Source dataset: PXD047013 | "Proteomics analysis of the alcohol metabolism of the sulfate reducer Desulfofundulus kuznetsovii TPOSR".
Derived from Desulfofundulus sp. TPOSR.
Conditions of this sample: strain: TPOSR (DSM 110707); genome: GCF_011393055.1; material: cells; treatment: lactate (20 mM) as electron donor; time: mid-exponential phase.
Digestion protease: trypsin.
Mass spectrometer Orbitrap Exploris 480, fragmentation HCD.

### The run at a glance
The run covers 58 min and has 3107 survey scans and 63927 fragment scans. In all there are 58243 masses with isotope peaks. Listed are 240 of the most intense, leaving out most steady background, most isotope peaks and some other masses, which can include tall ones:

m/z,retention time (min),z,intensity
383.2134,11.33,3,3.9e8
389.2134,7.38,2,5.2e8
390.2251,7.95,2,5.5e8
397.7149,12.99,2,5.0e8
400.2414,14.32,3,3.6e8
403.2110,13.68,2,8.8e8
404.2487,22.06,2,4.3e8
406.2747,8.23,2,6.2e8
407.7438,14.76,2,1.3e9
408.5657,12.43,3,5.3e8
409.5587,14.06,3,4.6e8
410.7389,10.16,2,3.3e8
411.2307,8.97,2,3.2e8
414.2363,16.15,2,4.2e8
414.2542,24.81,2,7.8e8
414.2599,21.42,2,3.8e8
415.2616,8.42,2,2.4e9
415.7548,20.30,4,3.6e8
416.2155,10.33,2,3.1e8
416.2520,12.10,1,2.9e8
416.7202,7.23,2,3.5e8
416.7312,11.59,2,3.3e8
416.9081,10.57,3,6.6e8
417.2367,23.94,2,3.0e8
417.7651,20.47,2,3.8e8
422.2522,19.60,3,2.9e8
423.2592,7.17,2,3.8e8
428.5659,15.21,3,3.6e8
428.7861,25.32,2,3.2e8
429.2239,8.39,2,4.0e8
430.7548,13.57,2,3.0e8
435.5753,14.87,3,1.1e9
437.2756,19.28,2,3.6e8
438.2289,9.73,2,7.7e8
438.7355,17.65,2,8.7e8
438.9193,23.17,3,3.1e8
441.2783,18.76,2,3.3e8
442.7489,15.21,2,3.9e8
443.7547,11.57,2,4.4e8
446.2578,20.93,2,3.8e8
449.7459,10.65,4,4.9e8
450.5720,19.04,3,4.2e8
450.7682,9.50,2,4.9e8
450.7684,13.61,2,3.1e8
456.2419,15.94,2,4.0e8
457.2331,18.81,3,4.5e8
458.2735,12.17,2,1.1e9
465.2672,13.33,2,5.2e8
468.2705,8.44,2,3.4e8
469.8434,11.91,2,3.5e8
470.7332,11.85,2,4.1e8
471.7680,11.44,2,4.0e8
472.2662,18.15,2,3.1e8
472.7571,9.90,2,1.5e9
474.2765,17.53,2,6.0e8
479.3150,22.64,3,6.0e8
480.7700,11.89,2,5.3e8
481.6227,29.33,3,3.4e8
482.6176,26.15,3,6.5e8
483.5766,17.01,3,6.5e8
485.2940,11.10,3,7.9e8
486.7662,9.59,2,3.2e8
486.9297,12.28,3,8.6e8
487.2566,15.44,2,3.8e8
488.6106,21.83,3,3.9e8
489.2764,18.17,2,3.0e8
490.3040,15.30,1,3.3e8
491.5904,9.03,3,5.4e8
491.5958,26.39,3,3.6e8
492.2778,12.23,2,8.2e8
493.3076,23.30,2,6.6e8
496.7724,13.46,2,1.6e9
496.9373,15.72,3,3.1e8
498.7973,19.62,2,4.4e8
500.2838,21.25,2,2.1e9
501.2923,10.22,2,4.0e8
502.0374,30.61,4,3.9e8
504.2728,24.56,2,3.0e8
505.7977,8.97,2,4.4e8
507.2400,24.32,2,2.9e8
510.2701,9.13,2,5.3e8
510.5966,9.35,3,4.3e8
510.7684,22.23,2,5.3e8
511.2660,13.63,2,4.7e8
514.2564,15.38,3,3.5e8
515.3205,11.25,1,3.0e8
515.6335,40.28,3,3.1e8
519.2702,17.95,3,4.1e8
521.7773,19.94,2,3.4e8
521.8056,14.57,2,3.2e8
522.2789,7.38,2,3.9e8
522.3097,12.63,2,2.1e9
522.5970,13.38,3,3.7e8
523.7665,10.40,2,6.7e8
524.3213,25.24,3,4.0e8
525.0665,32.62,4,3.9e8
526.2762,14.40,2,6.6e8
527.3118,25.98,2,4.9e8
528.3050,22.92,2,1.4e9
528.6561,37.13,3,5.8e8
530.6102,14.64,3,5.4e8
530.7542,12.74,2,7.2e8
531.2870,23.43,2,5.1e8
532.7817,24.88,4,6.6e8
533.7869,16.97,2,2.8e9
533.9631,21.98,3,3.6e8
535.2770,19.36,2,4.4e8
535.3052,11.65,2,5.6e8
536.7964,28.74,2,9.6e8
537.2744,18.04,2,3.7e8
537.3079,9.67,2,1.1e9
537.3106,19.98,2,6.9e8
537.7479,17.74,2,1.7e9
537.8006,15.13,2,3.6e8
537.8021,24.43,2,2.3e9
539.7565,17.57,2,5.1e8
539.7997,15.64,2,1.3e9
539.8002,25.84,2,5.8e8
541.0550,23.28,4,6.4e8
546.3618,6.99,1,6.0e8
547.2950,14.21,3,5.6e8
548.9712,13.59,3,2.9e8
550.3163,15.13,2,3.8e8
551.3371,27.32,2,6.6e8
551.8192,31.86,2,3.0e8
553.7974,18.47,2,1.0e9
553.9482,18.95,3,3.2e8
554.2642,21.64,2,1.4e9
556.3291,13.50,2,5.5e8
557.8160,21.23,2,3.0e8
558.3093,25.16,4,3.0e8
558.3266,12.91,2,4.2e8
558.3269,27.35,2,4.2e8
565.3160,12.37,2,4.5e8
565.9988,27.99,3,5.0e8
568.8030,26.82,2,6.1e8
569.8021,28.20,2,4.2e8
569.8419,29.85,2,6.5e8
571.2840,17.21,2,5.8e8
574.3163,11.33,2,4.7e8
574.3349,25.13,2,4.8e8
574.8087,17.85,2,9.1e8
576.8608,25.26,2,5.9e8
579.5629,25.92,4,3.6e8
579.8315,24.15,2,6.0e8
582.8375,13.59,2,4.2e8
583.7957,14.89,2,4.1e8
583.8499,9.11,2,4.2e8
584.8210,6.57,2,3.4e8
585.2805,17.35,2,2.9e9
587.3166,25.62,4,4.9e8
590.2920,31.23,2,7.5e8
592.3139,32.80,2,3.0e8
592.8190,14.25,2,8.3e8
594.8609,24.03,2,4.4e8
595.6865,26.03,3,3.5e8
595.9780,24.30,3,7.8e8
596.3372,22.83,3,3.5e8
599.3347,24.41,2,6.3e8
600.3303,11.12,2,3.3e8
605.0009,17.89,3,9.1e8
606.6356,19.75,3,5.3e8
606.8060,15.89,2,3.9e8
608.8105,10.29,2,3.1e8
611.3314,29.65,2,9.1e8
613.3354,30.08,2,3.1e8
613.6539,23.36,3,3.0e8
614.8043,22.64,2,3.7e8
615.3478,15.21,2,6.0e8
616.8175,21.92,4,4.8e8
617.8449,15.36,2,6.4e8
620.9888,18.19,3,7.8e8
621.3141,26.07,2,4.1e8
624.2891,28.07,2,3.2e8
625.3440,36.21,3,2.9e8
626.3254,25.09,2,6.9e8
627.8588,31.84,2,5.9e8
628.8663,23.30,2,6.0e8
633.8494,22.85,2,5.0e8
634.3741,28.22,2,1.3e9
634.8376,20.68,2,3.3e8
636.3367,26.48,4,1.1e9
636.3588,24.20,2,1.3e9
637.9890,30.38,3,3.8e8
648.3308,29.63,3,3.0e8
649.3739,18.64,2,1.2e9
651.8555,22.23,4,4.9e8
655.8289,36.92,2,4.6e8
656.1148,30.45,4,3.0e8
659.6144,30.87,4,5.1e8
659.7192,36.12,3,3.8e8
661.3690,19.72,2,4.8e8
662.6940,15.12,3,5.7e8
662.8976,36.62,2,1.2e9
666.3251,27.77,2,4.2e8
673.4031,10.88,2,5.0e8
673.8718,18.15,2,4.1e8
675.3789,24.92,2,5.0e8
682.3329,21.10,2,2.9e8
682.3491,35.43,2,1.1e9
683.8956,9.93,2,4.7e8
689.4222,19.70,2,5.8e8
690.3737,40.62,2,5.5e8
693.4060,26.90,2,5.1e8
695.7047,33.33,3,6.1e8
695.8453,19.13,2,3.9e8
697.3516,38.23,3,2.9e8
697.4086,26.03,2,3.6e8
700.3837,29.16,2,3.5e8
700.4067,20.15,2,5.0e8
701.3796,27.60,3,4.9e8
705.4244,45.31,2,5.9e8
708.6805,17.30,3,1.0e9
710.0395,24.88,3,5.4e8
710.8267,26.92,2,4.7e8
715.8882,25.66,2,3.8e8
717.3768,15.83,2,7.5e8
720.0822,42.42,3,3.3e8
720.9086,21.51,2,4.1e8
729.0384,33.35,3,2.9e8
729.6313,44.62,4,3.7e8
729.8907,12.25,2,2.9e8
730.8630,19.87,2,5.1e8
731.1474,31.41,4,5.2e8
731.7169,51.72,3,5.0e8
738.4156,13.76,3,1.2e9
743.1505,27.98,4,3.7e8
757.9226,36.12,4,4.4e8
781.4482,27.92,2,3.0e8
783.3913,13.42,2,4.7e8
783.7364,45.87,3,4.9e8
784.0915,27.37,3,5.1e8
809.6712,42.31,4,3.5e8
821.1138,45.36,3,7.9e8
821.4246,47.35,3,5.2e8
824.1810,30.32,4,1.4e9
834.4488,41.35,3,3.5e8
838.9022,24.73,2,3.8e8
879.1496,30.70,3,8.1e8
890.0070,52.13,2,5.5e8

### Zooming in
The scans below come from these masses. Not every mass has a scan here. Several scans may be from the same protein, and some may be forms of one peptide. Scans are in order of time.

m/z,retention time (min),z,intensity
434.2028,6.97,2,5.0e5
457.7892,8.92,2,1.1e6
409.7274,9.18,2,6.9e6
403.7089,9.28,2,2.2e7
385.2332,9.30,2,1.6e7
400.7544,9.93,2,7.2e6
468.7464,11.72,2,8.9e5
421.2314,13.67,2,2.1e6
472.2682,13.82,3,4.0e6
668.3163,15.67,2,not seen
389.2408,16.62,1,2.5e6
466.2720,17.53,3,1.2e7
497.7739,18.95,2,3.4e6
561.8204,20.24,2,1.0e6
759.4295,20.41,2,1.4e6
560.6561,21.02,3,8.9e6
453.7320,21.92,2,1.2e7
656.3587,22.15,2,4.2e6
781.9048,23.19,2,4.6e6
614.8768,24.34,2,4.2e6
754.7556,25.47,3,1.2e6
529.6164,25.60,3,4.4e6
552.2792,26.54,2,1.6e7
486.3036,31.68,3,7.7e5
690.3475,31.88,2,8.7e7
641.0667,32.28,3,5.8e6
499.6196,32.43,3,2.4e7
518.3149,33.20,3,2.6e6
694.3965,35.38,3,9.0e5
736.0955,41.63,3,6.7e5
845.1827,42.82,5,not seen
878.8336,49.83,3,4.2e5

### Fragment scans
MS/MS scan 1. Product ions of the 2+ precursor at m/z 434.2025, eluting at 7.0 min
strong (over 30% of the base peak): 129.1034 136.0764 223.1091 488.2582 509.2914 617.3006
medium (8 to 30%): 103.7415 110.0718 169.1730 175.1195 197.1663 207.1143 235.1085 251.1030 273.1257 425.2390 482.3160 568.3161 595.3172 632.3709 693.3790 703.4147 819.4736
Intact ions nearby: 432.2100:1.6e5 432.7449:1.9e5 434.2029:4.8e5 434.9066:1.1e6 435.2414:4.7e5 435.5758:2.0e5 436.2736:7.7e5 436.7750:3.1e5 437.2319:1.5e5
Rank 1: SYEANQR
Probability correct: 90%
Annotated peaks:
| m/z | ion |
|---|---|
| 175.1195 | y1 |
| 488.2582 | y4 |
| 617.3006 | y5 |
| 251.1030 | b2 |
| 223.1091 | a2 |
| 136.0764 | Y immonium |

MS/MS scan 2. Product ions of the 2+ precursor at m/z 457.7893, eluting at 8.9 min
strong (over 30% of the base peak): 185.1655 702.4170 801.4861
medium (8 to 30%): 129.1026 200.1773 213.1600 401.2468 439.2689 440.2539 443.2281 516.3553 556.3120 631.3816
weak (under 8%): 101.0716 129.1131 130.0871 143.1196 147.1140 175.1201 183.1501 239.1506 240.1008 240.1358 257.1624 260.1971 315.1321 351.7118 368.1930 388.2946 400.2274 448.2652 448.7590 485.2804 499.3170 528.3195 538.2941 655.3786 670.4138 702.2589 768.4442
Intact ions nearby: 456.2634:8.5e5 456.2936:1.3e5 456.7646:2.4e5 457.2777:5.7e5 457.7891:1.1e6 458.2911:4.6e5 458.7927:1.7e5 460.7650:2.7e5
Rank 1: IVADQKIK
Probability correct: 99%
Annotated peaks:
| m/z | ion |
|---|---|
| 147.1140 | y1 |
| 260.1971 | y2 |
| 388.2946 | y3 |
| 516.3553 | y4 |
| 631.3816 | y5 |
| 702.4170 | y6 |
| 351.7118 | y6^2 |
| 801.4861 | y7 |
| 401.2468 | y7^2 |
| 213.1600 | b2 |
| 655.3786 | b6 |
| 129.1026 | y1-H2O |
| 130.0871 | y1-NH3 |
| 499.3170 | y4-NH3 |
| 185.1655 | a2 |
| 257.1624 | internal QK |
| 315.1321 | internal ADQ |
| 443.2281 | internal ADQK |
| 101.0716 | Q immonium |

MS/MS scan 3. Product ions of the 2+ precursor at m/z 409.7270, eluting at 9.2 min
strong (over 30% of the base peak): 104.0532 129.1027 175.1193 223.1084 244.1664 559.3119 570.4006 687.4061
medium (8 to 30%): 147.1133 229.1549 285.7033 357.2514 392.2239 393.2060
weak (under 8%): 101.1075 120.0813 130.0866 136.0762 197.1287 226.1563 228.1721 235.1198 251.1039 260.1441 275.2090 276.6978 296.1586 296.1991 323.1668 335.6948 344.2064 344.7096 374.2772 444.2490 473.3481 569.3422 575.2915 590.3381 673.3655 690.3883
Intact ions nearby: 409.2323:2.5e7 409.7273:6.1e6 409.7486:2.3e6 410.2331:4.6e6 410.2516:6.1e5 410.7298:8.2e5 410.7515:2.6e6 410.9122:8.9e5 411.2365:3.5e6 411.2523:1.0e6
Rank 1: MKSDLPK
Probability correct: 98%
Annotated peaks:
| m/z | ion |
|---|---|
| 147.1133 | y1 |
| 244.1664 | y2 |
| 357.2514 | y3 |
| 559.3119 | y5 |
| 687.4061 | y6 |
| 344.2064 | y6^2 |
| 260.1441 | b2 |
| 575.2915 | b5 |
| 129.1027 | y1-H2O |
| 130.0866 | y1-NH3 |
| 226.1563 | y2-H2O |
| 335.6948 | y6-NH3^2 |
| 444.2490 | internal KSDL |
| 101.1075 | K immonium |
| 104.0532 | M immonium |

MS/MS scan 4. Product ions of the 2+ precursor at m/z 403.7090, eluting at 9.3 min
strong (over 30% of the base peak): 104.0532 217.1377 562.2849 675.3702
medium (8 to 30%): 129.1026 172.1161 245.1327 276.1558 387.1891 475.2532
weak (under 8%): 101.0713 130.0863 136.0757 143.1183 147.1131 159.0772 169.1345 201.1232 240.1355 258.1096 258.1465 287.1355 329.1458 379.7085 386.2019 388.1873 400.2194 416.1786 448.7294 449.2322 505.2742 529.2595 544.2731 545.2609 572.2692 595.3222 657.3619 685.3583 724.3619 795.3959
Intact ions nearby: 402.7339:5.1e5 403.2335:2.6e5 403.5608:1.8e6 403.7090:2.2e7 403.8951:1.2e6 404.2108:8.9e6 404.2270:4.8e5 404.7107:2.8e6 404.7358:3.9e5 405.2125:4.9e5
Rank 1: MLSAQEK
Probability correct: 99%
Annotated peaks:
| m/z | ion |
|---|---|
| 147.1131 | y1 |
| 276.1558 | y2 |
| 475.2532 | y4 |
| 562.2849 | y5 |
| 675.3702 | y6 |
| 245.1327 | b2 |
| 129.1026 | y1-H2O |
| 130.0863 | y1-NH3 |
| 258.1465 | y2-H2O |
| 386.2019 | y3-H2O |
| 387.1891 | y3-NH3 |
| 544.2731 | y5-H2O |
| 545.2609 | y5-NH3 |
| 657.3619 | y6-H2O |
| 217.1377 | a2 |
| 159.0772 | internal SA |
| 201.1232 | internal LS |
| 258.1096 | internal QE |
| 287.1355 | internal SAQ |
| 329.1458 | internal AQE |
| 400.2194 | internal LSAQ |
| 416.1786 | internal SAQE |
| 101.0713 | Q immonium |
| 104.0532 | M immonium |

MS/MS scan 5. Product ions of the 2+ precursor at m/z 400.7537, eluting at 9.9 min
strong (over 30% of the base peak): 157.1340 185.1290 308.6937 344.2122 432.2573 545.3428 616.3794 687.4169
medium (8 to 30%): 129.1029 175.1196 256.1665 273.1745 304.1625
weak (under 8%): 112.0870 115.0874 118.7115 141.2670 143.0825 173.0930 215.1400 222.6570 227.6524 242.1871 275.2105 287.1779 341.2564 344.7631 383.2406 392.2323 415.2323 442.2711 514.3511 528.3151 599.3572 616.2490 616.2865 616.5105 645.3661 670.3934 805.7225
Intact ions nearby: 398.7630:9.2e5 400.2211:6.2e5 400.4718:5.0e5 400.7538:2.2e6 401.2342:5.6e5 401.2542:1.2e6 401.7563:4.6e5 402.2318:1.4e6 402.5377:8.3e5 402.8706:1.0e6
Rank 1: LAALKER
Probability correct: 90%
Also possible: IAAIKER - 5%
These differ only by I and L, which have the same mass.
Annotated peaks (top candidate):
| m/z | ion |
|---|---|
| 175.1196 | y1 |
| 304.1625 | y2 |
| 432.2573 | y3 |
| 545.3428 | y4 |
| 273.1745 | y4^2 |
| 616.3794 | y5 |
| 308.6937 | y5^2 |
| 687.4169 | y6 |
| 344.2122 | y6^2 |
| 185.1290 | b2 |
| 256.1665 | b3 |
| 415.2323 | y3-NH3 |
| 528.3151 | y4-NH3 |
| 599.3572 | y5-NH3 |
| 670.3934 | y6-NH3 |
| 157.1340 | a2 |
| 115.0874 | internal AA-CO |
| 143.0825 | internal AA |
| 242.1871 | internal LK |
| 112.0870 | R-NH3 immonium |

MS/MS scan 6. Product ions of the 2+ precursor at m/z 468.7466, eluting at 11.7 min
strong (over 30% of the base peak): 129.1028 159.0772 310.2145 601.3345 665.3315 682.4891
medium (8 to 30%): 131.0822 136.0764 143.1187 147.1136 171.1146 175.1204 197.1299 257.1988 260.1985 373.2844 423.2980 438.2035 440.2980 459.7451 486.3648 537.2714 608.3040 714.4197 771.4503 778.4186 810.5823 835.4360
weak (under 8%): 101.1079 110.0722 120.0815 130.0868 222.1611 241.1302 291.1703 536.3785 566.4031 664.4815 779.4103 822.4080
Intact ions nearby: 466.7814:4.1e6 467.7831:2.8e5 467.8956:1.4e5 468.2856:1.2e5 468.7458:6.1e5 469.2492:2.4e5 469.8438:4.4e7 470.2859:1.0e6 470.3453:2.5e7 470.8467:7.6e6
Rank 1: TGLGAVM[+15.9949]GSK
Probability correct: 99%
Annotated peaks:
| m/z | ion |
|---|---|
| 147.1136 | y1 |
| 291.1703 | y3 |
| 438.2035 | y4 |
| 537.2714 | y5 |
| 608.3040 | y6 |
| 665.3315 | y7 |
| 778.4186 | y8 |
| 835.4360 | y9 |
| 159.0772 | b2 |
| 129.1028 | y1-H2O |
| 130.0868 | y1-NH3 |
| 601.3345 | y7-CH4SO |
| 714.4197 | y8-CH4SO |
| 131.0822 | a2 |
| 459.7451 | precursor-H2O^2 |
| 101.1079 | K immonium |

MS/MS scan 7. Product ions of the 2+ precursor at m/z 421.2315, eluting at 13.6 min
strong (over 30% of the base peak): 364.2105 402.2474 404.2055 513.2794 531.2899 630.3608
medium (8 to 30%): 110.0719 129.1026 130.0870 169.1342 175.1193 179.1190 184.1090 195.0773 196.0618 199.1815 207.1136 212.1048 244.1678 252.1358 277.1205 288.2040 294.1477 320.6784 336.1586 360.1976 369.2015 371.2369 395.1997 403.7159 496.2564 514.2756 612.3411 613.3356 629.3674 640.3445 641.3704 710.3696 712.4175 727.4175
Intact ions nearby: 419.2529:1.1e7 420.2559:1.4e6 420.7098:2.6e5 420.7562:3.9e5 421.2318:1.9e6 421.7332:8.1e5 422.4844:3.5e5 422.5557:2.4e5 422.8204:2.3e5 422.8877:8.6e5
Rank 1: NPVENLR
Probability correct: 99%
Annotated peaks:
| m/z | ion |
|---|---|
| 175.1193 | y1 |
| 288.2040 | y2 |
| 402.2474 | y3 |
| 531.2899 | y4 |
| 630.3608 | y5 |
| 727.4175 | y6 |
| 364.2105 | y6^2 |
| 212.1048 | b2 |
| 513.2794 | y4-H2O |
| 613.3356 | y5-NH3 |
| 195.0773 | b2-NH3 |
| 294.1477 | b3-NH3 |
| 184.1090 | a2 |

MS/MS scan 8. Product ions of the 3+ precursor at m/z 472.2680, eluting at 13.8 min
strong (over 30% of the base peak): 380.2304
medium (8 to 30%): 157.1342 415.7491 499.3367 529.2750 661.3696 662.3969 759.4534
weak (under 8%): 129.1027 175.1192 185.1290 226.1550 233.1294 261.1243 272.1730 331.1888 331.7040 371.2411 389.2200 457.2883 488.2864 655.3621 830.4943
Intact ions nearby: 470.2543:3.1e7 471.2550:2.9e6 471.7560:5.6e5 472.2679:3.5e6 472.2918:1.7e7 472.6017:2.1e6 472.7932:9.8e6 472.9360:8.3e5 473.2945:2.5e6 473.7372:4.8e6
Rank 1: VASRDPKPIFER
Probability correct: 90%
Annotated peaks:
| m/z | ion |
|---|---|
| 175.1192 | y1 |
| 661.3696 | y5 |
| 331.1888 | y5^2 |
| 529.2750 | b5 |
Another precursor seems to contribute: LAPYKVPR (2+, m/z 472.29): b2 185.1290, y2 272.1730, y3 371.2411, y4 499.3367, y5 662.3969, y6 759.4534

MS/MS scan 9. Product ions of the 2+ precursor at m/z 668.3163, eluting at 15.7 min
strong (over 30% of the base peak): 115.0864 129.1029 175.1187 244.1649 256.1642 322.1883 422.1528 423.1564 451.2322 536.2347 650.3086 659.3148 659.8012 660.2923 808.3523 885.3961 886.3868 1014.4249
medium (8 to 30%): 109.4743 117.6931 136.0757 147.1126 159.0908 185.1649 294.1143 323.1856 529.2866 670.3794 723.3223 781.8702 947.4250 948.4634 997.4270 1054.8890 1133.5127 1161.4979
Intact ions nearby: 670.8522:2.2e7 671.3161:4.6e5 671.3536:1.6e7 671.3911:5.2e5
Rank 1: GGAWRQNDEFR
Probability correct: 90%
Annotated peaks:
| m/z | ion |
|---|---|
| 175.1187 | y1 |
| 322.1883 | y2 |
| 451.2322 | y3 |
| 808.3523 | y6 |
| 885.3961 | b8 |
| 1014.4249 | b9 |
| 1161.4979 | b10 |
| 947.4250 | y7-NH3 |
| 1133.5127 | y8-NH3 |
| 997.4270 | b9-NH3 |
| 659.3148 | precursor-H2O^2 |
| 659.8012 | precursor-NH3^2 |
| 159.0908 | W immonium |

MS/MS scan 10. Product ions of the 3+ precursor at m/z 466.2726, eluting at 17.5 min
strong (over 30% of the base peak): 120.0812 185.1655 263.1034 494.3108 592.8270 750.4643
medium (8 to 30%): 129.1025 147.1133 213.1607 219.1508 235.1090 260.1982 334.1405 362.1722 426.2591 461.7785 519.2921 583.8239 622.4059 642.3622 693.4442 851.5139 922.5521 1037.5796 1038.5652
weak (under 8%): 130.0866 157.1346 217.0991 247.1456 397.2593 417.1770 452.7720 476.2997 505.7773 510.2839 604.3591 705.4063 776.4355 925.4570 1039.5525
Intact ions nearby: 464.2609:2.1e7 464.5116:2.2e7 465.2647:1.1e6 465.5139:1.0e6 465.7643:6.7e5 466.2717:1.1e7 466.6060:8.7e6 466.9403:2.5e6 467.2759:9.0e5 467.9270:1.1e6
Rank 1: IVFDATGAKPHLK
Probability correct: 99%
Annotated peaks:
| m/z | ion |
|---|---|
| 147.1133 | y1 |
| 260.1982 | y2 |
| 397.2593 | y3 |
| 494.3108 | y4 |
| 622.4059 | y5 |
| 693.4442 | y6 |
| 750.4643 | y7 |
| 851.5139 | y8 |
| 426.2591 | y8^2 |
| 922.5521 | y9 |
| 461.7785 | y9^2 |
| 1037.5796 | y10 |
| 519.2921 | y10^2 |
| 592.8270 | y11^2 |
| 642.3622 | y12^2 |
| 213.1607 | b2 |
| 129.1025 | y1-H2O |
| 130.0866 | y1-NH3 |
| 476.2997 | y4-H2O |
| 452.7720 | y9-H2O^2 |
| 510.2839 | y10-H2O^2 |
| 583.8239 | y11-H2O^2 |
| 185.1655 | a2 |
| 219.1508 | internal VF-CO |
| 235.1090 | internal FD-CO |
| 247.1456 | internal VF |
| 263.1034 | internal FD |
| 334.1405 | internal FDA |
| 362.1722 | internal VFD |
| 120.0812 | F immonium |

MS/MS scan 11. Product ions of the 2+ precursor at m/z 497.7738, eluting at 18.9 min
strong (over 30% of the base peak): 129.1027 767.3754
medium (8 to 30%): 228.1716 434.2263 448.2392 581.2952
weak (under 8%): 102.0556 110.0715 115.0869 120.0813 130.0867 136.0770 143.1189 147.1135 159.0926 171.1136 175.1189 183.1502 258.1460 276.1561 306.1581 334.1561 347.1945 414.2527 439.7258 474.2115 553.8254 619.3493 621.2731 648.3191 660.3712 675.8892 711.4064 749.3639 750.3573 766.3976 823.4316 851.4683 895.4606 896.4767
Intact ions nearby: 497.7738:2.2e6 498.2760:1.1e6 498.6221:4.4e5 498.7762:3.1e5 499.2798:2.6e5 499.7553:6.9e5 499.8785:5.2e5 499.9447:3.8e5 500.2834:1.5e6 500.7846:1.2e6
Rank 1: VKWFSAEK
Probability correct: 99%
Annotated peaks:
| m/z | ion |
|---|---|
| 147.1135 | y1 |
| 276.1561 | y2 |
| 347.1945 | y3 |
| 434.2263 | y4 |
| 581.2952 | y5 |
| 767.3754 | y6 |
| 448.2392 | y7^2 |
| 228.1716 | b2 |
| 414.2527 | b3 |
| 129.1027 | y1-H2O |
| 130.0867 | y1-NH3 |
| 258.1460 | y2-H2O |
| 749.3639 | y6-H2O |
| 439.7258 | y7-NH3^2 |
| 334.1561 | internal WF |
| 102.0556 | E immonium |
| 120.0813 | F immonium |
| 159.0926 | W immonium |

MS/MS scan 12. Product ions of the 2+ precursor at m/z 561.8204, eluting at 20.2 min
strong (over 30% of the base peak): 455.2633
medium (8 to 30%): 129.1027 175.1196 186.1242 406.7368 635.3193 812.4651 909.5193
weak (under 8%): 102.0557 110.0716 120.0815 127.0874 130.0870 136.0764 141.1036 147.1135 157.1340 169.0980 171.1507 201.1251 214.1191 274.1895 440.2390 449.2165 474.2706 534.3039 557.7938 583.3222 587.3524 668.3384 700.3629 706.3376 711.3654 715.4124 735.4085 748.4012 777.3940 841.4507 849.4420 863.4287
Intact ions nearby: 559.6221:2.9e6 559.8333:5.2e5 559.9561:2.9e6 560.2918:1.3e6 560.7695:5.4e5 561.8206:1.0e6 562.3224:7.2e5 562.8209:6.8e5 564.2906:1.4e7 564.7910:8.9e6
Rank 1: NVPPGALGIER
Probability correct: 99%
Annotated peaks:
| m/z | ion |
|---|---|
| 175.1196 | y1 |
| 474.2706 | y4 |
| 587.3524 | y5 |
| 715.4124 | y7 |
| 812.4651 | y8 |
| 406.7368 | y8^2 |
| 909.5193 | y9 |
| 455.2633 | y9^2 |
| 214.1191 | b2 |
| 186.1242 | a2 |
| 102.0557 | E immonium |

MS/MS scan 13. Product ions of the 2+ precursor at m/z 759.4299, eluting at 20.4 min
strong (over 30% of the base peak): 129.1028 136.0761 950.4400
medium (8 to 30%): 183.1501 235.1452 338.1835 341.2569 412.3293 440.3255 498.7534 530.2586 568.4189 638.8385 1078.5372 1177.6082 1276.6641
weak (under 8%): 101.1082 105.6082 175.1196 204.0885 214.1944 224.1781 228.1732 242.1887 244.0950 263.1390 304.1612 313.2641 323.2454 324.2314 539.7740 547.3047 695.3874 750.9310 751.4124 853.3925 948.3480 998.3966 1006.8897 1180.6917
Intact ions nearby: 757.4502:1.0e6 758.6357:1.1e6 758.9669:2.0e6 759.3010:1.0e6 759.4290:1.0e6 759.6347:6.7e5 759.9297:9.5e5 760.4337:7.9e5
Rank 1: KLVVKPAWEEYR
Probability correct: 99%
Annotated peaks:
| m/z | ion |
|---|---|
| 175.1196 | y1 |
| 338.1835 | y2 |
| 853.3925 | y6 |
| 950.4400 | y7 |
| 1078.5372 | y8 |
| 539.7740 | y8^2 |
| 1177.6082 | y9 |
| 1276.6641 | y10 |
| 638.8385 | y10^2 |
| 695.3874 | y11^2 |
| 242.1887 | b2 |
| 341.2569 | b3 |
| 440.3255 | b4 |
| 568.4189 | b5 |
| 1180.6917 | b10 |
| 224.1781 | b2-H2O |
| 323.2454 | b3-H2O |
| 324.2314 | b3-NH3 |
| 101.1082 | a1 |
| 214.1944 | a2 |
| 313.2641 | a3 |
| 412.3293 | a4 |
| 750.9310 | precursor-NH3^2 |
| 228.1732 | internal VK |
| 136.0761 | Y immonium |

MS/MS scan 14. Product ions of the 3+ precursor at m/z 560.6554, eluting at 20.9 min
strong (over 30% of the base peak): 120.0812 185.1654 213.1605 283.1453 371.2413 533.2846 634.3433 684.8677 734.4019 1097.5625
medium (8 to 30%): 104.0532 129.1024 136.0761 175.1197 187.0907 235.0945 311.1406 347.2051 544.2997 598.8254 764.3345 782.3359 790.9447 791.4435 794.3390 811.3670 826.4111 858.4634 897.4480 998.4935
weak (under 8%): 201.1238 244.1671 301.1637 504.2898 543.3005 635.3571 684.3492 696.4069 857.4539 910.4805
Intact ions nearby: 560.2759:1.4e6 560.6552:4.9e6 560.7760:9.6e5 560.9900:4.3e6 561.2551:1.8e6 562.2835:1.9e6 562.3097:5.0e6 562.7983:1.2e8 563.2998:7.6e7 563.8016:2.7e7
Rank 1: VLVTAGGTREPLDPVR
Probability correct: 99%
Annotated peaks:
| m/z | ion |
|---|---|
| 175.1197 | y1 |
| 371.2413 | y3 |
| 696.4069 | y6 |
| 598.8254 | y11^2 |
| 634.3433 | y12^2 |
| 684.8677 | y13^2 |
| 734.4019 | y14^2 |
| 790.9447 | y15^2 |
| 213.1605 | b2 |
| 533.2846 | y9-NH3^2 |
| 185.1654 | a2 |
| 201.1238 | internal VT |
| 791.4435 | y15^2 13C |

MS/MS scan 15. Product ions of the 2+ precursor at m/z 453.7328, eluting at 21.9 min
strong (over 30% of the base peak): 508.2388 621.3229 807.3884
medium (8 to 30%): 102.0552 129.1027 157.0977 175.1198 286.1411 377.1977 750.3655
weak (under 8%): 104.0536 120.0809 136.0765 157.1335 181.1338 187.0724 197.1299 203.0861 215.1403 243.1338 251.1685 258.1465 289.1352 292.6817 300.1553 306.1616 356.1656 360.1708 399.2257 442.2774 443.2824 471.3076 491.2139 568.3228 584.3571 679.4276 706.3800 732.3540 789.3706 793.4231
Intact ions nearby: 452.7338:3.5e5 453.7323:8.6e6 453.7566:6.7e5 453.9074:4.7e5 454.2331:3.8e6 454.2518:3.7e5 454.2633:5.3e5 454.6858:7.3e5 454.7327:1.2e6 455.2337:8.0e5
Rank 1: VGELMAMR
Probability correct: 99%
Annotated peaks:
| m/z | ion |
|---|---|
| 175.1198 | y1 |
| 306.1616 | y2 |
| 377.1977 | y3 |
| 508.2388 | y4 |
| 621.3229 | y5 |
| 750.3655 | y6 |
| 807.3884 | y7 |
| 157.0977 | b2 |
| 286.1411 | b3 |
| 399.2257 | b4 |
| 289.1352 | y2-NH3 |
| 360.1708 | y3-NH3 |
| 491.2139 | y4-NH3 |
| 789.3706 | y7-H2O |
| 129.1027 | a2 |
| 258.1465 | a3 |
| 187.0724 | internal GE |
| 203.0861 | internal MA |
| 215.1403 | internal EL-CO |
| 243.1338 | internal EL |
| 300.1553 | internal GEL |
| 102.0552 | E immonium |
| 104.0536 | M immonium |

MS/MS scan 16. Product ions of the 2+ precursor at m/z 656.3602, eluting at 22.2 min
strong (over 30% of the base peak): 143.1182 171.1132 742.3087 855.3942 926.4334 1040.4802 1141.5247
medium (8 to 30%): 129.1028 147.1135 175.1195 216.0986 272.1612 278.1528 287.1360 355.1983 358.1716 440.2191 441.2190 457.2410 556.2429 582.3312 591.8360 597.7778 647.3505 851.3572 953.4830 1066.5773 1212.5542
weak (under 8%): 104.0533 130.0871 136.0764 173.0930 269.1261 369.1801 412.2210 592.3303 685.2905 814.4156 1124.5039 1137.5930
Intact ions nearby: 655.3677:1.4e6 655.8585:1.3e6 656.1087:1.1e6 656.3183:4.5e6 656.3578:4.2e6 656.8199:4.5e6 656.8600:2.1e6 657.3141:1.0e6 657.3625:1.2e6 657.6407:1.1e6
Rank 1: EVLREYYLAR
Probability correct: 90%
Annotated peaks:
| m/z | ion |
|---|---|
| 175.1195 | y1 |
| 814.4156 | y6 |
| 591.8360 | y9^2 |
| 953.4830 | b7 |
| 1066.5773 | b8 |
| 1137.5930 | b9 |
| 647.3505 | precursor-H2O^2 |
| 136.0764 | Y immonium |

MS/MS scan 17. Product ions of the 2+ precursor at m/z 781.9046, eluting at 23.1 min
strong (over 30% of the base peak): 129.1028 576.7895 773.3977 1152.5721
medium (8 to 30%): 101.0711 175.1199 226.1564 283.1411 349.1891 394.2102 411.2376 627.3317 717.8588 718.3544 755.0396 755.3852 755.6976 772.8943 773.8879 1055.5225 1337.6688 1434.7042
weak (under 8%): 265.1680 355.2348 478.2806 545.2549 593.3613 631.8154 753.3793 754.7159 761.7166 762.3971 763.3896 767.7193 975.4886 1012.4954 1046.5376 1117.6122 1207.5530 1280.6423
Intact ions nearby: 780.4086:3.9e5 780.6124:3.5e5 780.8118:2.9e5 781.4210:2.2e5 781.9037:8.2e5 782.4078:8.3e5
Rank 1: KPGQPPSYTEVFGR
Probability correct: 99%
Annotated peaks:
| m/z | ion |
|---|---|
| 175.1199 | y1 |
| 478.2806 | y4 |
| 1055.5225 | y9 |
| 1152.5721 | y10 |
| 576.7895 | y10^2 |
| 1280.6423 | y11 |
| 1337.6688 | y12 |
| 1434.7042 | y13 |
| 717.8588 | y13^2 |
| 226.1564 | b2 |
| 411.2376 | b4 |
| 631.8154 | y11-H2O^2 |
| 265.1680 | b3-H2O |
| 394.2102 | b4-NH3 |
| 772.8943 | precursor-H2O^2 |
| 773.3977 | precursor-NH3^2 |
| 283.1411 | internal PGQ |
| 101.0711 | Q immonium |
| 718.3544 | y13^2 13C |

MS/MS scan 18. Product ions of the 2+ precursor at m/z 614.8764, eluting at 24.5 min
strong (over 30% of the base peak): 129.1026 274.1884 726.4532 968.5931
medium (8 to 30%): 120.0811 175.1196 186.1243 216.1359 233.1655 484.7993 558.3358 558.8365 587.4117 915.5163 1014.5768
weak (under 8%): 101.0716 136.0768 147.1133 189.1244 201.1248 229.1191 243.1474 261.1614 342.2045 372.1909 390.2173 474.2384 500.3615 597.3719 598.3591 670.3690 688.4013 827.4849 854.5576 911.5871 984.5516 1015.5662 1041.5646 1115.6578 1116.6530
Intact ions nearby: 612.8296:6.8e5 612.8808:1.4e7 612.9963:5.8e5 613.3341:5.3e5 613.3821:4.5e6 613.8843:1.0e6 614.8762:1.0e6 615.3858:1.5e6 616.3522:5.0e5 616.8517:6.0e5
Rank 1: IFGGKPELLVR
Probability correct: 99%
Annotated peaks:
| m/z | ion |
|---|---|
| 175.1196 | y1 |
| 274.1884 | y2 |
| 500.3615 | y4 |
| 726.4532 | y6 |
| 854.5576 | y7 |
| 968.5931 | y9 |
| 484.7993 | y9^2 |
| 1115.6578 | y10 |
| 558.3358 | y10^2 |
| 261.1614 | b2 |
| 243.1474 | b2-H2O |
| 233.1655 | a2 |
| 186.1243 | internal GK |
| 390.2173 | internal FGGK |
| 120.0811 | F immonium |
| 558.8365 | y10^2 13C |
| 1116.6530 | y10 13C |

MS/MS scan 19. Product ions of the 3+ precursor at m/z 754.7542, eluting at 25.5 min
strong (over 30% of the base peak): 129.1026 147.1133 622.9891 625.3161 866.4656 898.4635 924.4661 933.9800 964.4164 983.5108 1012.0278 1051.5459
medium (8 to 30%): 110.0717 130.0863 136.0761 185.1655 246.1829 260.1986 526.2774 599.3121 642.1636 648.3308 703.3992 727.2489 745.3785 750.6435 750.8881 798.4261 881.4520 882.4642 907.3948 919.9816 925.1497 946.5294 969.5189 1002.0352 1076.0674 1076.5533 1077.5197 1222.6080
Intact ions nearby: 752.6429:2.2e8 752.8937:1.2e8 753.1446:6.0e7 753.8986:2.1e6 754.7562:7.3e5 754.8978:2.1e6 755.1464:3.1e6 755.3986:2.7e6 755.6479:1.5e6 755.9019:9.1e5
Rank 1: SLGIKASHEGIDAVLREPEIK
Probability correct: 60%
Annotated peaks:
| m/z | ion |
|---|---|
| 147.1133 | y1 |
| 260.1986 | y2 |
| 882.4642 | y16^2 |
| 946.5294 | y17^2 |
| 1002.0352 | b19^2 |
| 129.1026 | y1-H2O |
| 130.0863 | y1-NH3 |
| 110.0717 | H immonium |

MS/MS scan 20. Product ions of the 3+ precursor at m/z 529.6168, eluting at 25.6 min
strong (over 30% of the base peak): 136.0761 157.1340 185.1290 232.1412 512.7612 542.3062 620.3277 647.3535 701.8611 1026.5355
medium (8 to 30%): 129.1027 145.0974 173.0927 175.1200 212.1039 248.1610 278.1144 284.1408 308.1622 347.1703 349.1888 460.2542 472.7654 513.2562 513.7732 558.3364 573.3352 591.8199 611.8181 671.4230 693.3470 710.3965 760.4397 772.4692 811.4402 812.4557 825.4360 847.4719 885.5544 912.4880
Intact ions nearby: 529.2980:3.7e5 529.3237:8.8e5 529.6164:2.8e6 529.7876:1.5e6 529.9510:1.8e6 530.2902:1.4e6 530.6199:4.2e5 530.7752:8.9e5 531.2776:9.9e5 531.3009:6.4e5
Rank 1: ALYGGVNTTHILDGR
Probability correct: 99%
Annotated peaks:
| m/z | ion |
|---|---|
| 175.1200 | y1 |
| 232.1412 | y2 |
| 347.1703 | y3 |
| 460.2542 | y4 |
| 573.3352 | y5 |
| 710.3965 | y6 |
| 811.4402 | y7 |
| 912.4880 | y8 |
| 1026.5355 | y9 |
| 513.7732 | y9^2 |
| 591.8199 | y11^2 |
| 620.3277 | y12^2 |
| 701.8611 | y13^2 |
| 185.1290 | b2 |
| 611.8181 | y12-NH3^2 |
| 693.3470 | y13-NH3^2 |
| 157.1340 | a2 |
| 278.1144 | internal YGG |
| 136.0761 | Y immonium |
Another precursor seems to contribute: ATLTLVQVGR (2+, m/z 529.32): b2 173.0927, y5 558.3364, y6 671.4230, y7 772.4692, y8 885.5544

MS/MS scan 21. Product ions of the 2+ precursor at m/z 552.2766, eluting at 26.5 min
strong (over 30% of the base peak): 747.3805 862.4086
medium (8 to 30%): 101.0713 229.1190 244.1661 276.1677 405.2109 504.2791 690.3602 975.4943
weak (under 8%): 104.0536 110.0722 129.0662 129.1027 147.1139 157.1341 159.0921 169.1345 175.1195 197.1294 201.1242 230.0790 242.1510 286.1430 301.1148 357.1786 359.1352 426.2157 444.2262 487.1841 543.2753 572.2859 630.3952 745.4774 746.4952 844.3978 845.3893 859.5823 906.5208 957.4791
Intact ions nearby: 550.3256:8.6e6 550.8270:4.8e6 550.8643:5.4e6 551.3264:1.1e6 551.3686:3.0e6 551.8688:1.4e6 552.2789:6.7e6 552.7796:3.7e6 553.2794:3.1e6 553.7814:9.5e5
Rank 1: GAIDGWVETR
Probability correct: 90%
Annotated peaks:
| m/z | ion |
|---|---|
| 175.1195 | y1 |
| 276.1677 | y2 |
| 405.2109 | y3 |
| 504.2791 | y4 |
| 690.3602 | y5 |
| 747.3805 | y6 |
| 862.4086 | y7 |
| 975.4943 | y8 |
| 129.0662 | b2 |
| 242.1510 | b3 |
| 357.1786 | b4 |
| 844.3978 | y7-H2O |
| 845.3893 | y7-NH3 |
| 957.4791 | y8-H2O |
| 101.0713 | a2 |
| 543.2753 | precursor-H2O^2 |
| 201.1242 | internal ID-CO |
| 229.1190 | internal ID |
| 286.1430 | internal IDG |
| 359.1352 | internal DGW |
| 159.0921 | W immonium |

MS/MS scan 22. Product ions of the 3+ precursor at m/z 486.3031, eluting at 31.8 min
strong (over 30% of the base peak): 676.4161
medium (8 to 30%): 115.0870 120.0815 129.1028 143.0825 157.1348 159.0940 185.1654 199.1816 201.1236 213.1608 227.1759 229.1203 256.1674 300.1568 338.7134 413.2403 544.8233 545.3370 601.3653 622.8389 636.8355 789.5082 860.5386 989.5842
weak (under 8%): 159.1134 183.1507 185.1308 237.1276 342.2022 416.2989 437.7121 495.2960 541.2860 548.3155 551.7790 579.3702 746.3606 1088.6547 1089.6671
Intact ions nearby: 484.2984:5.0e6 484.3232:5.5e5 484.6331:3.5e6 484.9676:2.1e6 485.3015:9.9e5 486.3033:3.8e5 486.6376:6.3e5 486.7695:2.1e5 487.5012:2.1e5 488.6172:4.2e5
Rank 1: AAILVEALPYIRK
Probability correct: 99%
Annotated peaks:
| m/z | ion |
|---|---|
| 416.2989 | y3 |
| 579.3702 | y4 |
| 676.4161 | y5 |
| 338.7134 | y5^2 |
| 789.5082 | y6 |
| 860.5386 | y7 |
| 989.5842 | y8 |
| 495.2960 | y8^2 |
| 1088.6547 | y9 |
| 544.8233 | y9^2 |
| 601.3653 | y10^2 |
| 143.0825 | b2 |
| 256.1674 | b3 |
| 129.1028 | y1-H2O |
| 115.0870 | a2 |
| 157.1348 | internal AI-CO |
| 185.1308 | internal AI |
| 185.1654 | internal LV-CO |
| 199.1816 | internal IL-CO |
| 201.1236 | internal VE-CO |
| 213.1608 | internal LV |
| 227.1759 | internal IL |
| 229.1203 | internal VE |
| 300.1568 | internal VEA |
| 342.2022 | internal LVE |
| 413.2403 | internal LVEA |
| 1089.6671 | y9 13C |

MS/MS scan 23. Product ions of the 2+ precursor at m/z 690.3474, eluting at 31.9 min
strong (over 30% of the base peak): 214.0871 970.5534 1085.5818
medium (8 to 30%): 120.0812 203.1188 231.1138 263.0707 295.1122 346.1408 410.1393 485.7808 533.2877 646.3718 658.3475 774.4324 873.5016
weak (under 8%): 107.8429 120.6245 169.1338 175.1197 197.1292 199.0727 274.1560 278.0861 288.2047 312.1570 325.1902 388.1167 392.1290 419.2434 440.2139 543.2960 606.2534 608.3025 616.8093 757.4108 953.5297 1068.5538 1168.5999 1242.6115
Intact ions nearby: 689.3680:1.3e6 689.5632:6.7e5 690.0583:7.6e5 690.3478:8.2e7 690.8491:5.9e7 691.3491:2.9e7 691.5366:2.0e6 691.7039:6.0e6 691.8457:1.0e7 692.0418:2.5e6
Rank 1: unassigned

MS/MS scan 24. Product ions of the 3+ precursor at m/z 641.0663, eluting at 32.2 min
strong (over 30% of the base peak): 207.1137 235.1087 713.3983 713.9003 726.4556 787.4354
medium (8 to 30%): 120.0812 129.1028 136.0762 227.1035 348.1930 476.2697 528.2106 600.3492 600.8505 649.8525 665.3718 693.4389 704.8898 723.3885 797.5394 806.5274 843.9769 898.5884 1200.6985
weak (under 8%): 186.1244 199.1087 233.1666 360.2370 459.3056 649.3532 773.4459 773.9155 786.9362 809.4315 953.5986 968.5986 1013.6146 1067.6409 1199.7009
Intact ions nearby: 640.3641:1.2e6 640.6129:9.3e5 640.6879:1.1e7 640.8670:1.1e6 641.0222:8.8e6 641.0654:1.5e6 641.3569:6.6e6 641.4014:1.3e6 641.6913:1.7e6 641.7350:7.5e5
Compared with scan 18, the neutral mass is about 692.44 Da heavier. Shared peaks include that scan's y6 and y9. Shifted by that mass: scan 18's b2 to 953.5986 (b9 here).
Rank 1: AVRPLVGIFGGKPELLVR
Probability correct: 90%
Annotated peaks:
| m/z | ion |
|---|---|
| 726.4556 | y6 |
| 968.5986 | y9 |
| 693.4389 | b7 |
| 806.5274 | b8 |
| 953.5986 | b9 |
| 1067.6409 | b11 |
| 120.0812 | F immonium |
Another precursor seems to contribute: AYLFPEWDTPIKVGRK (3+, m/z 640.69): b2 235.1087, b3 348.1930, y3 360.2370, y4 459.3056, y7 797.5394, y8 898.5884, y9 1013.6146, y10 1199.7009

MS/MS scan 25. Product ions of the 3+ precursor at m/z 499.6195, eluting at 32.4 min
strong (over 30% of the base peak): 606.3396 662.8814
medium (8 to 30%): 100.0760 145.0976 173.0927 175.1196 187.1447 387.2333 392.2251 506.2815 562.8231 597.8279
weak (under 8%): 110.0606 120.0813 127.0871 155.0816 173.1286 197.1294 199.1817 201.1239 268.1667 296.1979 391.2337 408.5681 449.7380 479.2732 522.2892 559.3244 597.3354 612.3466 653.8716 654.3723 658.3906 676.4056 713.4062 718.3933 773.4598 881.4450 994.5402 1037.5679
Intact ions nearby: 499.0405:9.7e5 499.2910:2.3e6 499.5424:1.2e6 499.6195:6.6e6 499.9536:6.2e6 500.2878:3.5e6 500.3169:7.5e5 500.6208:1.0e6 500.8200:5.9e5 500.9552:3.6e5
Rank 1: ATISLLDMIAHRR
Probability correct: 99%
Annotated peaks:
| m/z | ion |
|---|---|
| 175.1196 | y1 |
| 392.2251 | y6^2 |
| 449.7380 | y7^2 |
| 506.2815 | y8^2 |
| 562.8231 | y9^2 |
| 606.3396 | y10^2 |
| 662.8814 | y11^2 |
| 713.4062 | y12^2 |
| 173.0927 | b2 |
| 522.2892 | y4-NH3 |
| 881.4450 | y7-NH3 |
| 597.3354 | y10-H2O^2 |
| 597.8279 | y10-NH3^2 |
| 653.8716 | y11-H2O^2 |
| 654.3723 | y11-NH3^2 |
| 155.0816 | b2-H2O |
| 268.1667 | b3-H2O |
| 145.0976 | a2 |
| 173.1286 | internal IS-CO |
| 201.1239 | internal IS |

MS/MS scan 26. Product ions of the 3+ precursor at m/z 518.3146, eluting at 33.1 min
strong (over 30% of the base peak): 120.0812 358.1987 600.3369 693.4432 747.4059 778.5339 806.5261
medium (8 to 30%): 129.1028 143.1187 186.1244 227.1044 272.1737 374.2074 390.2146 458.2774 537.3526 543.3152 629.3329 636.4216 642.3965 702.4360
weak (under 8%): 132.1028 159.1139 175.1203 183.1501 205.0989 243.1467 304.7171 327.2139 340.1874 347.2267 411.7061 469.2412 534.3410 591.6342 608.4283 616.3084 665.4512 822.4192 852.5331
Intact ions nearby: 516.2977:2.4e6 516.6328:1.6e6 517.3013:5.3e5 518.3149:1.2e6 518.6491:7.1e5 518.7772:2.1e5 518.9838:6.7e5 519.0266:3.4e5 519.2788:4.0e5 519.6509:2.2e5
Compared with scan 24, this peptide measures about 368.26 Da lighter. Recurring here: scan 24's b7 and b8. Shifted by that mass: scan 24's y6 to 358.1987 (y3 here), y9 to 600.3369 (y6 here).
Rank 1: AVRPLVGIFGGKPEL
Probability correct: 99%
Annotated peaks:
| m/z | ion |
|---|---|
| 132.1028 | y1 |
| 358.1987 | y3 |
| 543.3152 | y5 |
| 600.3369 | y6 |
| 747.4059 | y7 |
| 374.2074 | y7^2 |
| 327.2139 | b3 |
| 537.3526 | b5 |
| 636.4216 | b6 |
| 693.4432 | b7 |
| 347.2267 | b7^2 |
| 806.5261 | b8 |
| 340.1874 | y3-H2O |
| 143.1187 | a2 |
| 608.4283 | a6 |
| 665.4512 | a7 |
| 778.5339 | a8 |
| 186.1244 | internal GK |
| 205.0989 | internal FG |
| 227.1044 | internal PE |
| 243.1467 | internal GGK |
| 390.2146 | internal FGGK |
| 120.0812 | F immonium |

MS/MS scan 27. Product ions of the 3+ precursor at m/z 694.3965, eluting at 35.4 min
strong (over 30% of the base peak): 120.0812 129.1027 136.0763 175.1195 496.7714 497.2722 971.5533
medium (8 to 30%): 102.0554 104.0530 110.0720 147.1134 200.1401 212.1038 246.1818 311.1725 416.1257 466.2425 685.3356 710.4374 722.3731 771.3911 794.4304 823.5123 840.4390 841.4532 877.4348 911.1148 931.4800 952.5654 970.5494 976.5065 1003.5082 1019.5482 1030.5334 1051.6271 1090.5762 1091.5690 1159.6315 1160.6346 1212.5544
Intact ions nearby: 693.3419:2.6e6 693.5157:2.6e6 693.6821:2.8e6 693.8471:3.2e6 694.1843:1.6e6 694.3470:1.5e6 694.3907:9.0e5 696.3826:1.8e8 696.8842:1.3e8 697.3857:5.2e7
Rank 1: NGGHLAPNLGVVELTLALHR
Probability correct: 90%
Annotated peaks:
| m/z | ion |
|---|---|
| 175.1195 | y1 |
| 710.4374 | y6 |
| 823.5123 | y7 |
| 952.5654 | y8 |
| 1051.6271 | y9 |
| 931.4800 | b10 |
| 466.2425 | b10^2 |
| 1030.5334 | b11 |
| 102.0554 | E immonium |
| 110.0720 | H immonium |

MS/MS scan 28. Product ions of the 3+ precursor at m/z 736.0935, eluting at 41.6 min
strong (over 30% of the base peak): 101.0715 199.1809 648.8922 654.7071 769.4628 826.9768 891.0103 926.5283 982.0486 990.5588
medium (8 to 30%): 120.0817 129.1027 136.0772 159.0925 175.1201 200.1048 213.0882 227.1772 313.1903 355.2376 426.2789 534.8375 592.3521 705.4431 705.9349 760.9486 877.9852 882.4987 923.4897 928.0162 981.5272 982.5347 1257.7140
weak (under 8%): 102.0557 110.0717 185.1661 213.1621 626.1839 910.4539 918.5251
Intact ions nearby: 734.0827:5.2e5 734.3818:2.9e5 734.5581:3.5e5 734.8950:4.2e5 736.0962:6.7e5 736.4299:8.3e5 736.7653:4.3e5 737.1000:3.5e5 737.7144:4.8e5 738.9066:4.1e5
Rank 1: ILQAQDQLLDLAVNRVGALR
Probability correct: 99%
Annotated peaks:
| m/z | ion |
|---|---|
| 175.1201 | y1 |
| 534.8375 | y10^2 |
| 592.3521 | y11^2 |
| 648.8922 | y12^2 |
| 705.4431 | y13^2 |
| 769.4628 | y14^2 |
| 826.9768 | y15^2 |
| 891.0103 | y16^2 |
| 926.5283 | y17^2 |
| 990.5588 | y18^2 |
| 227.1772 | b2 |
| 355.2376 | b3 |
| 426.2789 | b4 |
| 760.9486 | y14-NH3^2 |
| 882.4987 | y16-NH3^2 |
| 982.0486 | y18-NH3^2 |
| 199.1809 | a2 |
| 200.1048 | internal QA |
| 313.1903 | internal LQA |
| 101.0715 | Q immonium |

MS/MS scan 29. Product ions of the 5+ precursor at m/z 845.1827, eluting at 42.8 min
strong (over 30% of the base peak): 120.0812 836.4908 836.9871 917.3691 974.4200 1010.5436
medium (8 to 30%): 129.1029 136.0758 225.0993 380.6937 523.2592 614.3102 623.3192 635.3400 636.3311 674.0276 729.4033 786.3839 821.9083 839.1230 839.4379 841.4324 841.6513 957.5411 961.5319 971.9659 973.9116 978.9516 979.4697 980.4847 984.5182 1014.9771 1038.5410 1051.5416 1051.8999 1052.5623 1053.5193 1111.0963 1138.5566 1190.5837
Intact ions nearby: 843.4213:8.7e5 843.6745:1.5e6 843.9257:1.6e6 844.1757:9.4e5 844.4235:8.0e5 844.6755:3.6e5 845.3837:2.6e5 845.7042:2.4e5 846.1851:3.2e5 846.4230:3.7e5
Rank 1: unidentified

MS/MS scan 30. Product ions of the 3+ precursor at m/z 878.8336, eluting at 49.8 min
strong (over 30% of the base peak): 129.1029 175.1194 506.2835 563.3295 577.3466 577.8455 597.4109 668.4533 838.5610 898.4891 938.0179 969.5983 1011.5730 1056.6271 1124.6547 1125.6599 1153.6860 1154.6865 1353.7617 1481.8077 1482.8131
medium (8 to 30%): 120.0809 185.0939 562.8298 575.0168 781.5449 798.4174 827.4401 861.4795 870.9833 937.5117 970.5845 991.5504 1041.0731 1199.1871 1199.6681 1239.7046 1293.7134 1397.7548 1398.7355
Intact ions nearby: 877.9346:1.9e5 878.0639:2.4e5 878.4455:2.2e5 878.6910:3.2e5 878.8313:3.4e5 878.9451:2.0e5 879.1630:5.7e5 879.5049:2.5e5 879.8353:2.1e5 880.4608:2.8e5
Rank 1: ALMSRPELLLLDEPSMGLAPLLVR
Probability correct: 99%
Annotated peaks:
| m/z | ion |
|---|---|
| 175.1194 | y1 |
| 597.4109 | y5 |
| 668.4533 | y6 |
| 781.5449 | y7 |
| 838.5610 | y8 |
| 969.5983 | y9 |
| 1056.6271 | y10 |
| 1153.6860 | y11 |
| 577.3466 | y11^2 |
| 1397.7548 | y13 |
| 898.4891 | b8 |
| 1011.5730 | b9 |
| 506.2835 | b9^2 |
| 1124.6547 | b10 |
| 562.8298 | b10^2 |
| 1481.8077 | b13 |
| 185.0939 | internal PS |
| 563.3295 | b10^2 13C |
| 577.8455 | y11^2 13C |
| 1125.6599 | b10 13C |
| 1154.6865 | y11 13C |
| 1482.8131 | b13 13C |

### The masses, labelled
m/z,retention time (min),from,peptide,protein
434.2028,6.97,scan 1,SYEANQR,Flagellar basal-body rod protein FlgG (A0A1M6FVE1)
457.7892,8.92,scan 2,IVADQKIK,coaBC
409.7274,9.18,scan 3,MKSDLPK,glmU
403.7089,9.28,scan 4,MLSAQEK,argB
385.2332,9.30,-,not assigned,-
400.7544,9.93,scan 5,LAALKER,prmA
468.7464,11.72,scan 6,TGLGAVM[+15.9949]GSK,Aldehyde:ferredoxin oxidoreductase (A0A1M6EA87)
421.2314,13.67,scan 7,NPVENLR,Aldehyde:ferredoxin oxidoreductase (A0A1M6EA87)
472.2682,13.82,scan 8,VASRDPKPIFER,Uncharacterized protein (A0A6N7IQF1)
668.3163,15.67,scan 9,GGAWRQNDEFR,"Formylmethanofuran dehydrogenase, subunit E (A0A1M6JRN0)"
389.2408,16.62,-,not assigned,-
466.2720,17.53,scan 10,IVFDATGAKPHLK,Acetaldehyde dehydrogenase (A0A6N7IST6)
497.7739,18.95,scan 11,VKWFSAEK,"Cold shock protein (Beta-ribbon, CspA family) (A0A1M6BYI1)"
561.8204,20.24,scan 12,NVPPGALGIER,glmU
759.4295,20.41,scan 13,KLVVKPAWEEYR,prmA
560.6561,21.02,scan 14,VLVTAGGTREPLDPVR,coaBC
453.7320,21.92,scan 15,VGELMAMR,Acetaldehyde dehydrogenase (A0A6N7IST6)
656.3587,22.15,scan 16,EVLREYYLAR,Aldehyde:ferredoxin oxidoreductase (A0A1M6EA87)
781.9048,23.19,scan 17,KPGQPPSYTEVFGR,dxs
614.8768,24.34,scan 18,IFGGKPELLVR,DUF3786 domain-containing protein (A0A1M6LKP3)
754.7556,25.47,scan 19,SLGIKASHEGIDAVLREPEIK (uncertain),"Acetaldehyde dehydrogenase (A0A6N7IST6), if the peptide is right"
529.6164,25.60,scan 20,ALYGGVNTTHILDGR,argB
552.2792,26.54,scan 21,GAIDGWVETR,Aldehyde:ferredoxin oxidoreductase (A0A1M6EA87)
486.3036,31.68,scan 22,AAILVEALPYIRK,argB
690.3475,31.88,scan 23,not assigned,-
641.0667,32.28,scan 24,AVRPLVGIFGGKPELLVR,DUF3786 domain-containing protein (A0A1M6LKP3)
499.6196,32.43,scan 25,ATISLLDMIAHRR,Aldehyde:ferredoxin oxidoreductase (A0A1M6EA87)
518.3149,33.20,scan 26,AVRPLVGIFGGKPEL,DUF3786 domain-containing protein (A0A1M6LKP3)
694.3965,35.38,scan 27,NGGHLAPNLGVVELTLALHR,dxs
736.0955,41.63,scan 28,ILQAQDQLLDLAVNRVGALR,Flagellar basal-body rod protein FlgG (A0A1M6FVE1)
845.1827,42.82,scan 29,not assigned,-
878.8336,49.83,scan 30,ALMSRPELLLLDEPSMGLAPLLVR,"Amino acid/amide ABC transporter ATP-binding protein 2, HAAT family (TC 3.A.1.4.-) (A0A1M6ADK9)"

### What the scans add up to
- Scans 1 and 28: 2 peptides of Flagellar basal-body rod protein FlgG (SAMN02745219_01564, A0A1M6FVE1, Desulfofundulus thermosubterraneus). These scans cover residues 230-256 of its 256 residues.
- Scans 2 and 14: 2 peptides of Coenzyme A biosynthesis bifunctional protein CoaBC (coaBC, A0A1M6BQP6, Desulfofundulus thermosubterraneus). These scans cover residues 190-205 and 283-290 of its 402 residues.
- Scans 3 and 12: 2 peptides of Bifunctional protein GlmU (glmU, A0A1M6CUI8, Desulfofundulus thermosubterraneus). These scans cover residues 16-22 and 429-439 of its 461 residues.
- Scans 4, 20 and 22: 3 peptides of Acetylglutamate kinase (argB, A0A1M6J1V5, Desulfofundulus thermosubterraneus). These scans cover residues 1-20 and 260-274 of its 295 residues.
- Scans 5 and 13: 2 peptides of Ribosomal protein L11 methyltransferase (prmA, A0A1M6AB36, Desulfofundulus thermosubterraneus). These scans cover residues 76-82 and 120-131 of its 308 residues.
- Scans 6, 7, 16, 21 and 25: 5 peptides of Aldehyde:ferredoxin oxidoreductase (SAMN02745219_01158, A0A1M6EA87, Desulfofundulus thermosubterraneus). These scans cover residues 187-196, 263-272, 382-394, 456-462 and 609-618 of its 650 residues.
- Scans 10 and 15: 2 peptides of Acetaldehyde dehydrogenase (GFC01_10180, A0A6N7IST6, Desulfofundulus thermobenzoicus). These scans cover residues 69-81 and 277-284 of its 298 residues. Scan 19 may belong here too.
- Scans 17 and 27: 2 peptides of 1-deoxy-D-xylulose-5-phosphate synthase (dxs, A0A1M6I6A2, Desulfofundulus thermosubterraneus). These scans cover residues 40-59 and 312-325 of its 639 residues.
- Scans 18, 24 and 26: 3 peptides of DUF3786 domain-containing protein (SAMN02745219_03175, A0A1M6LKP3, Desulfofundulus thermosubterraneus). These scans cover residues 111-128 of its 204 residues.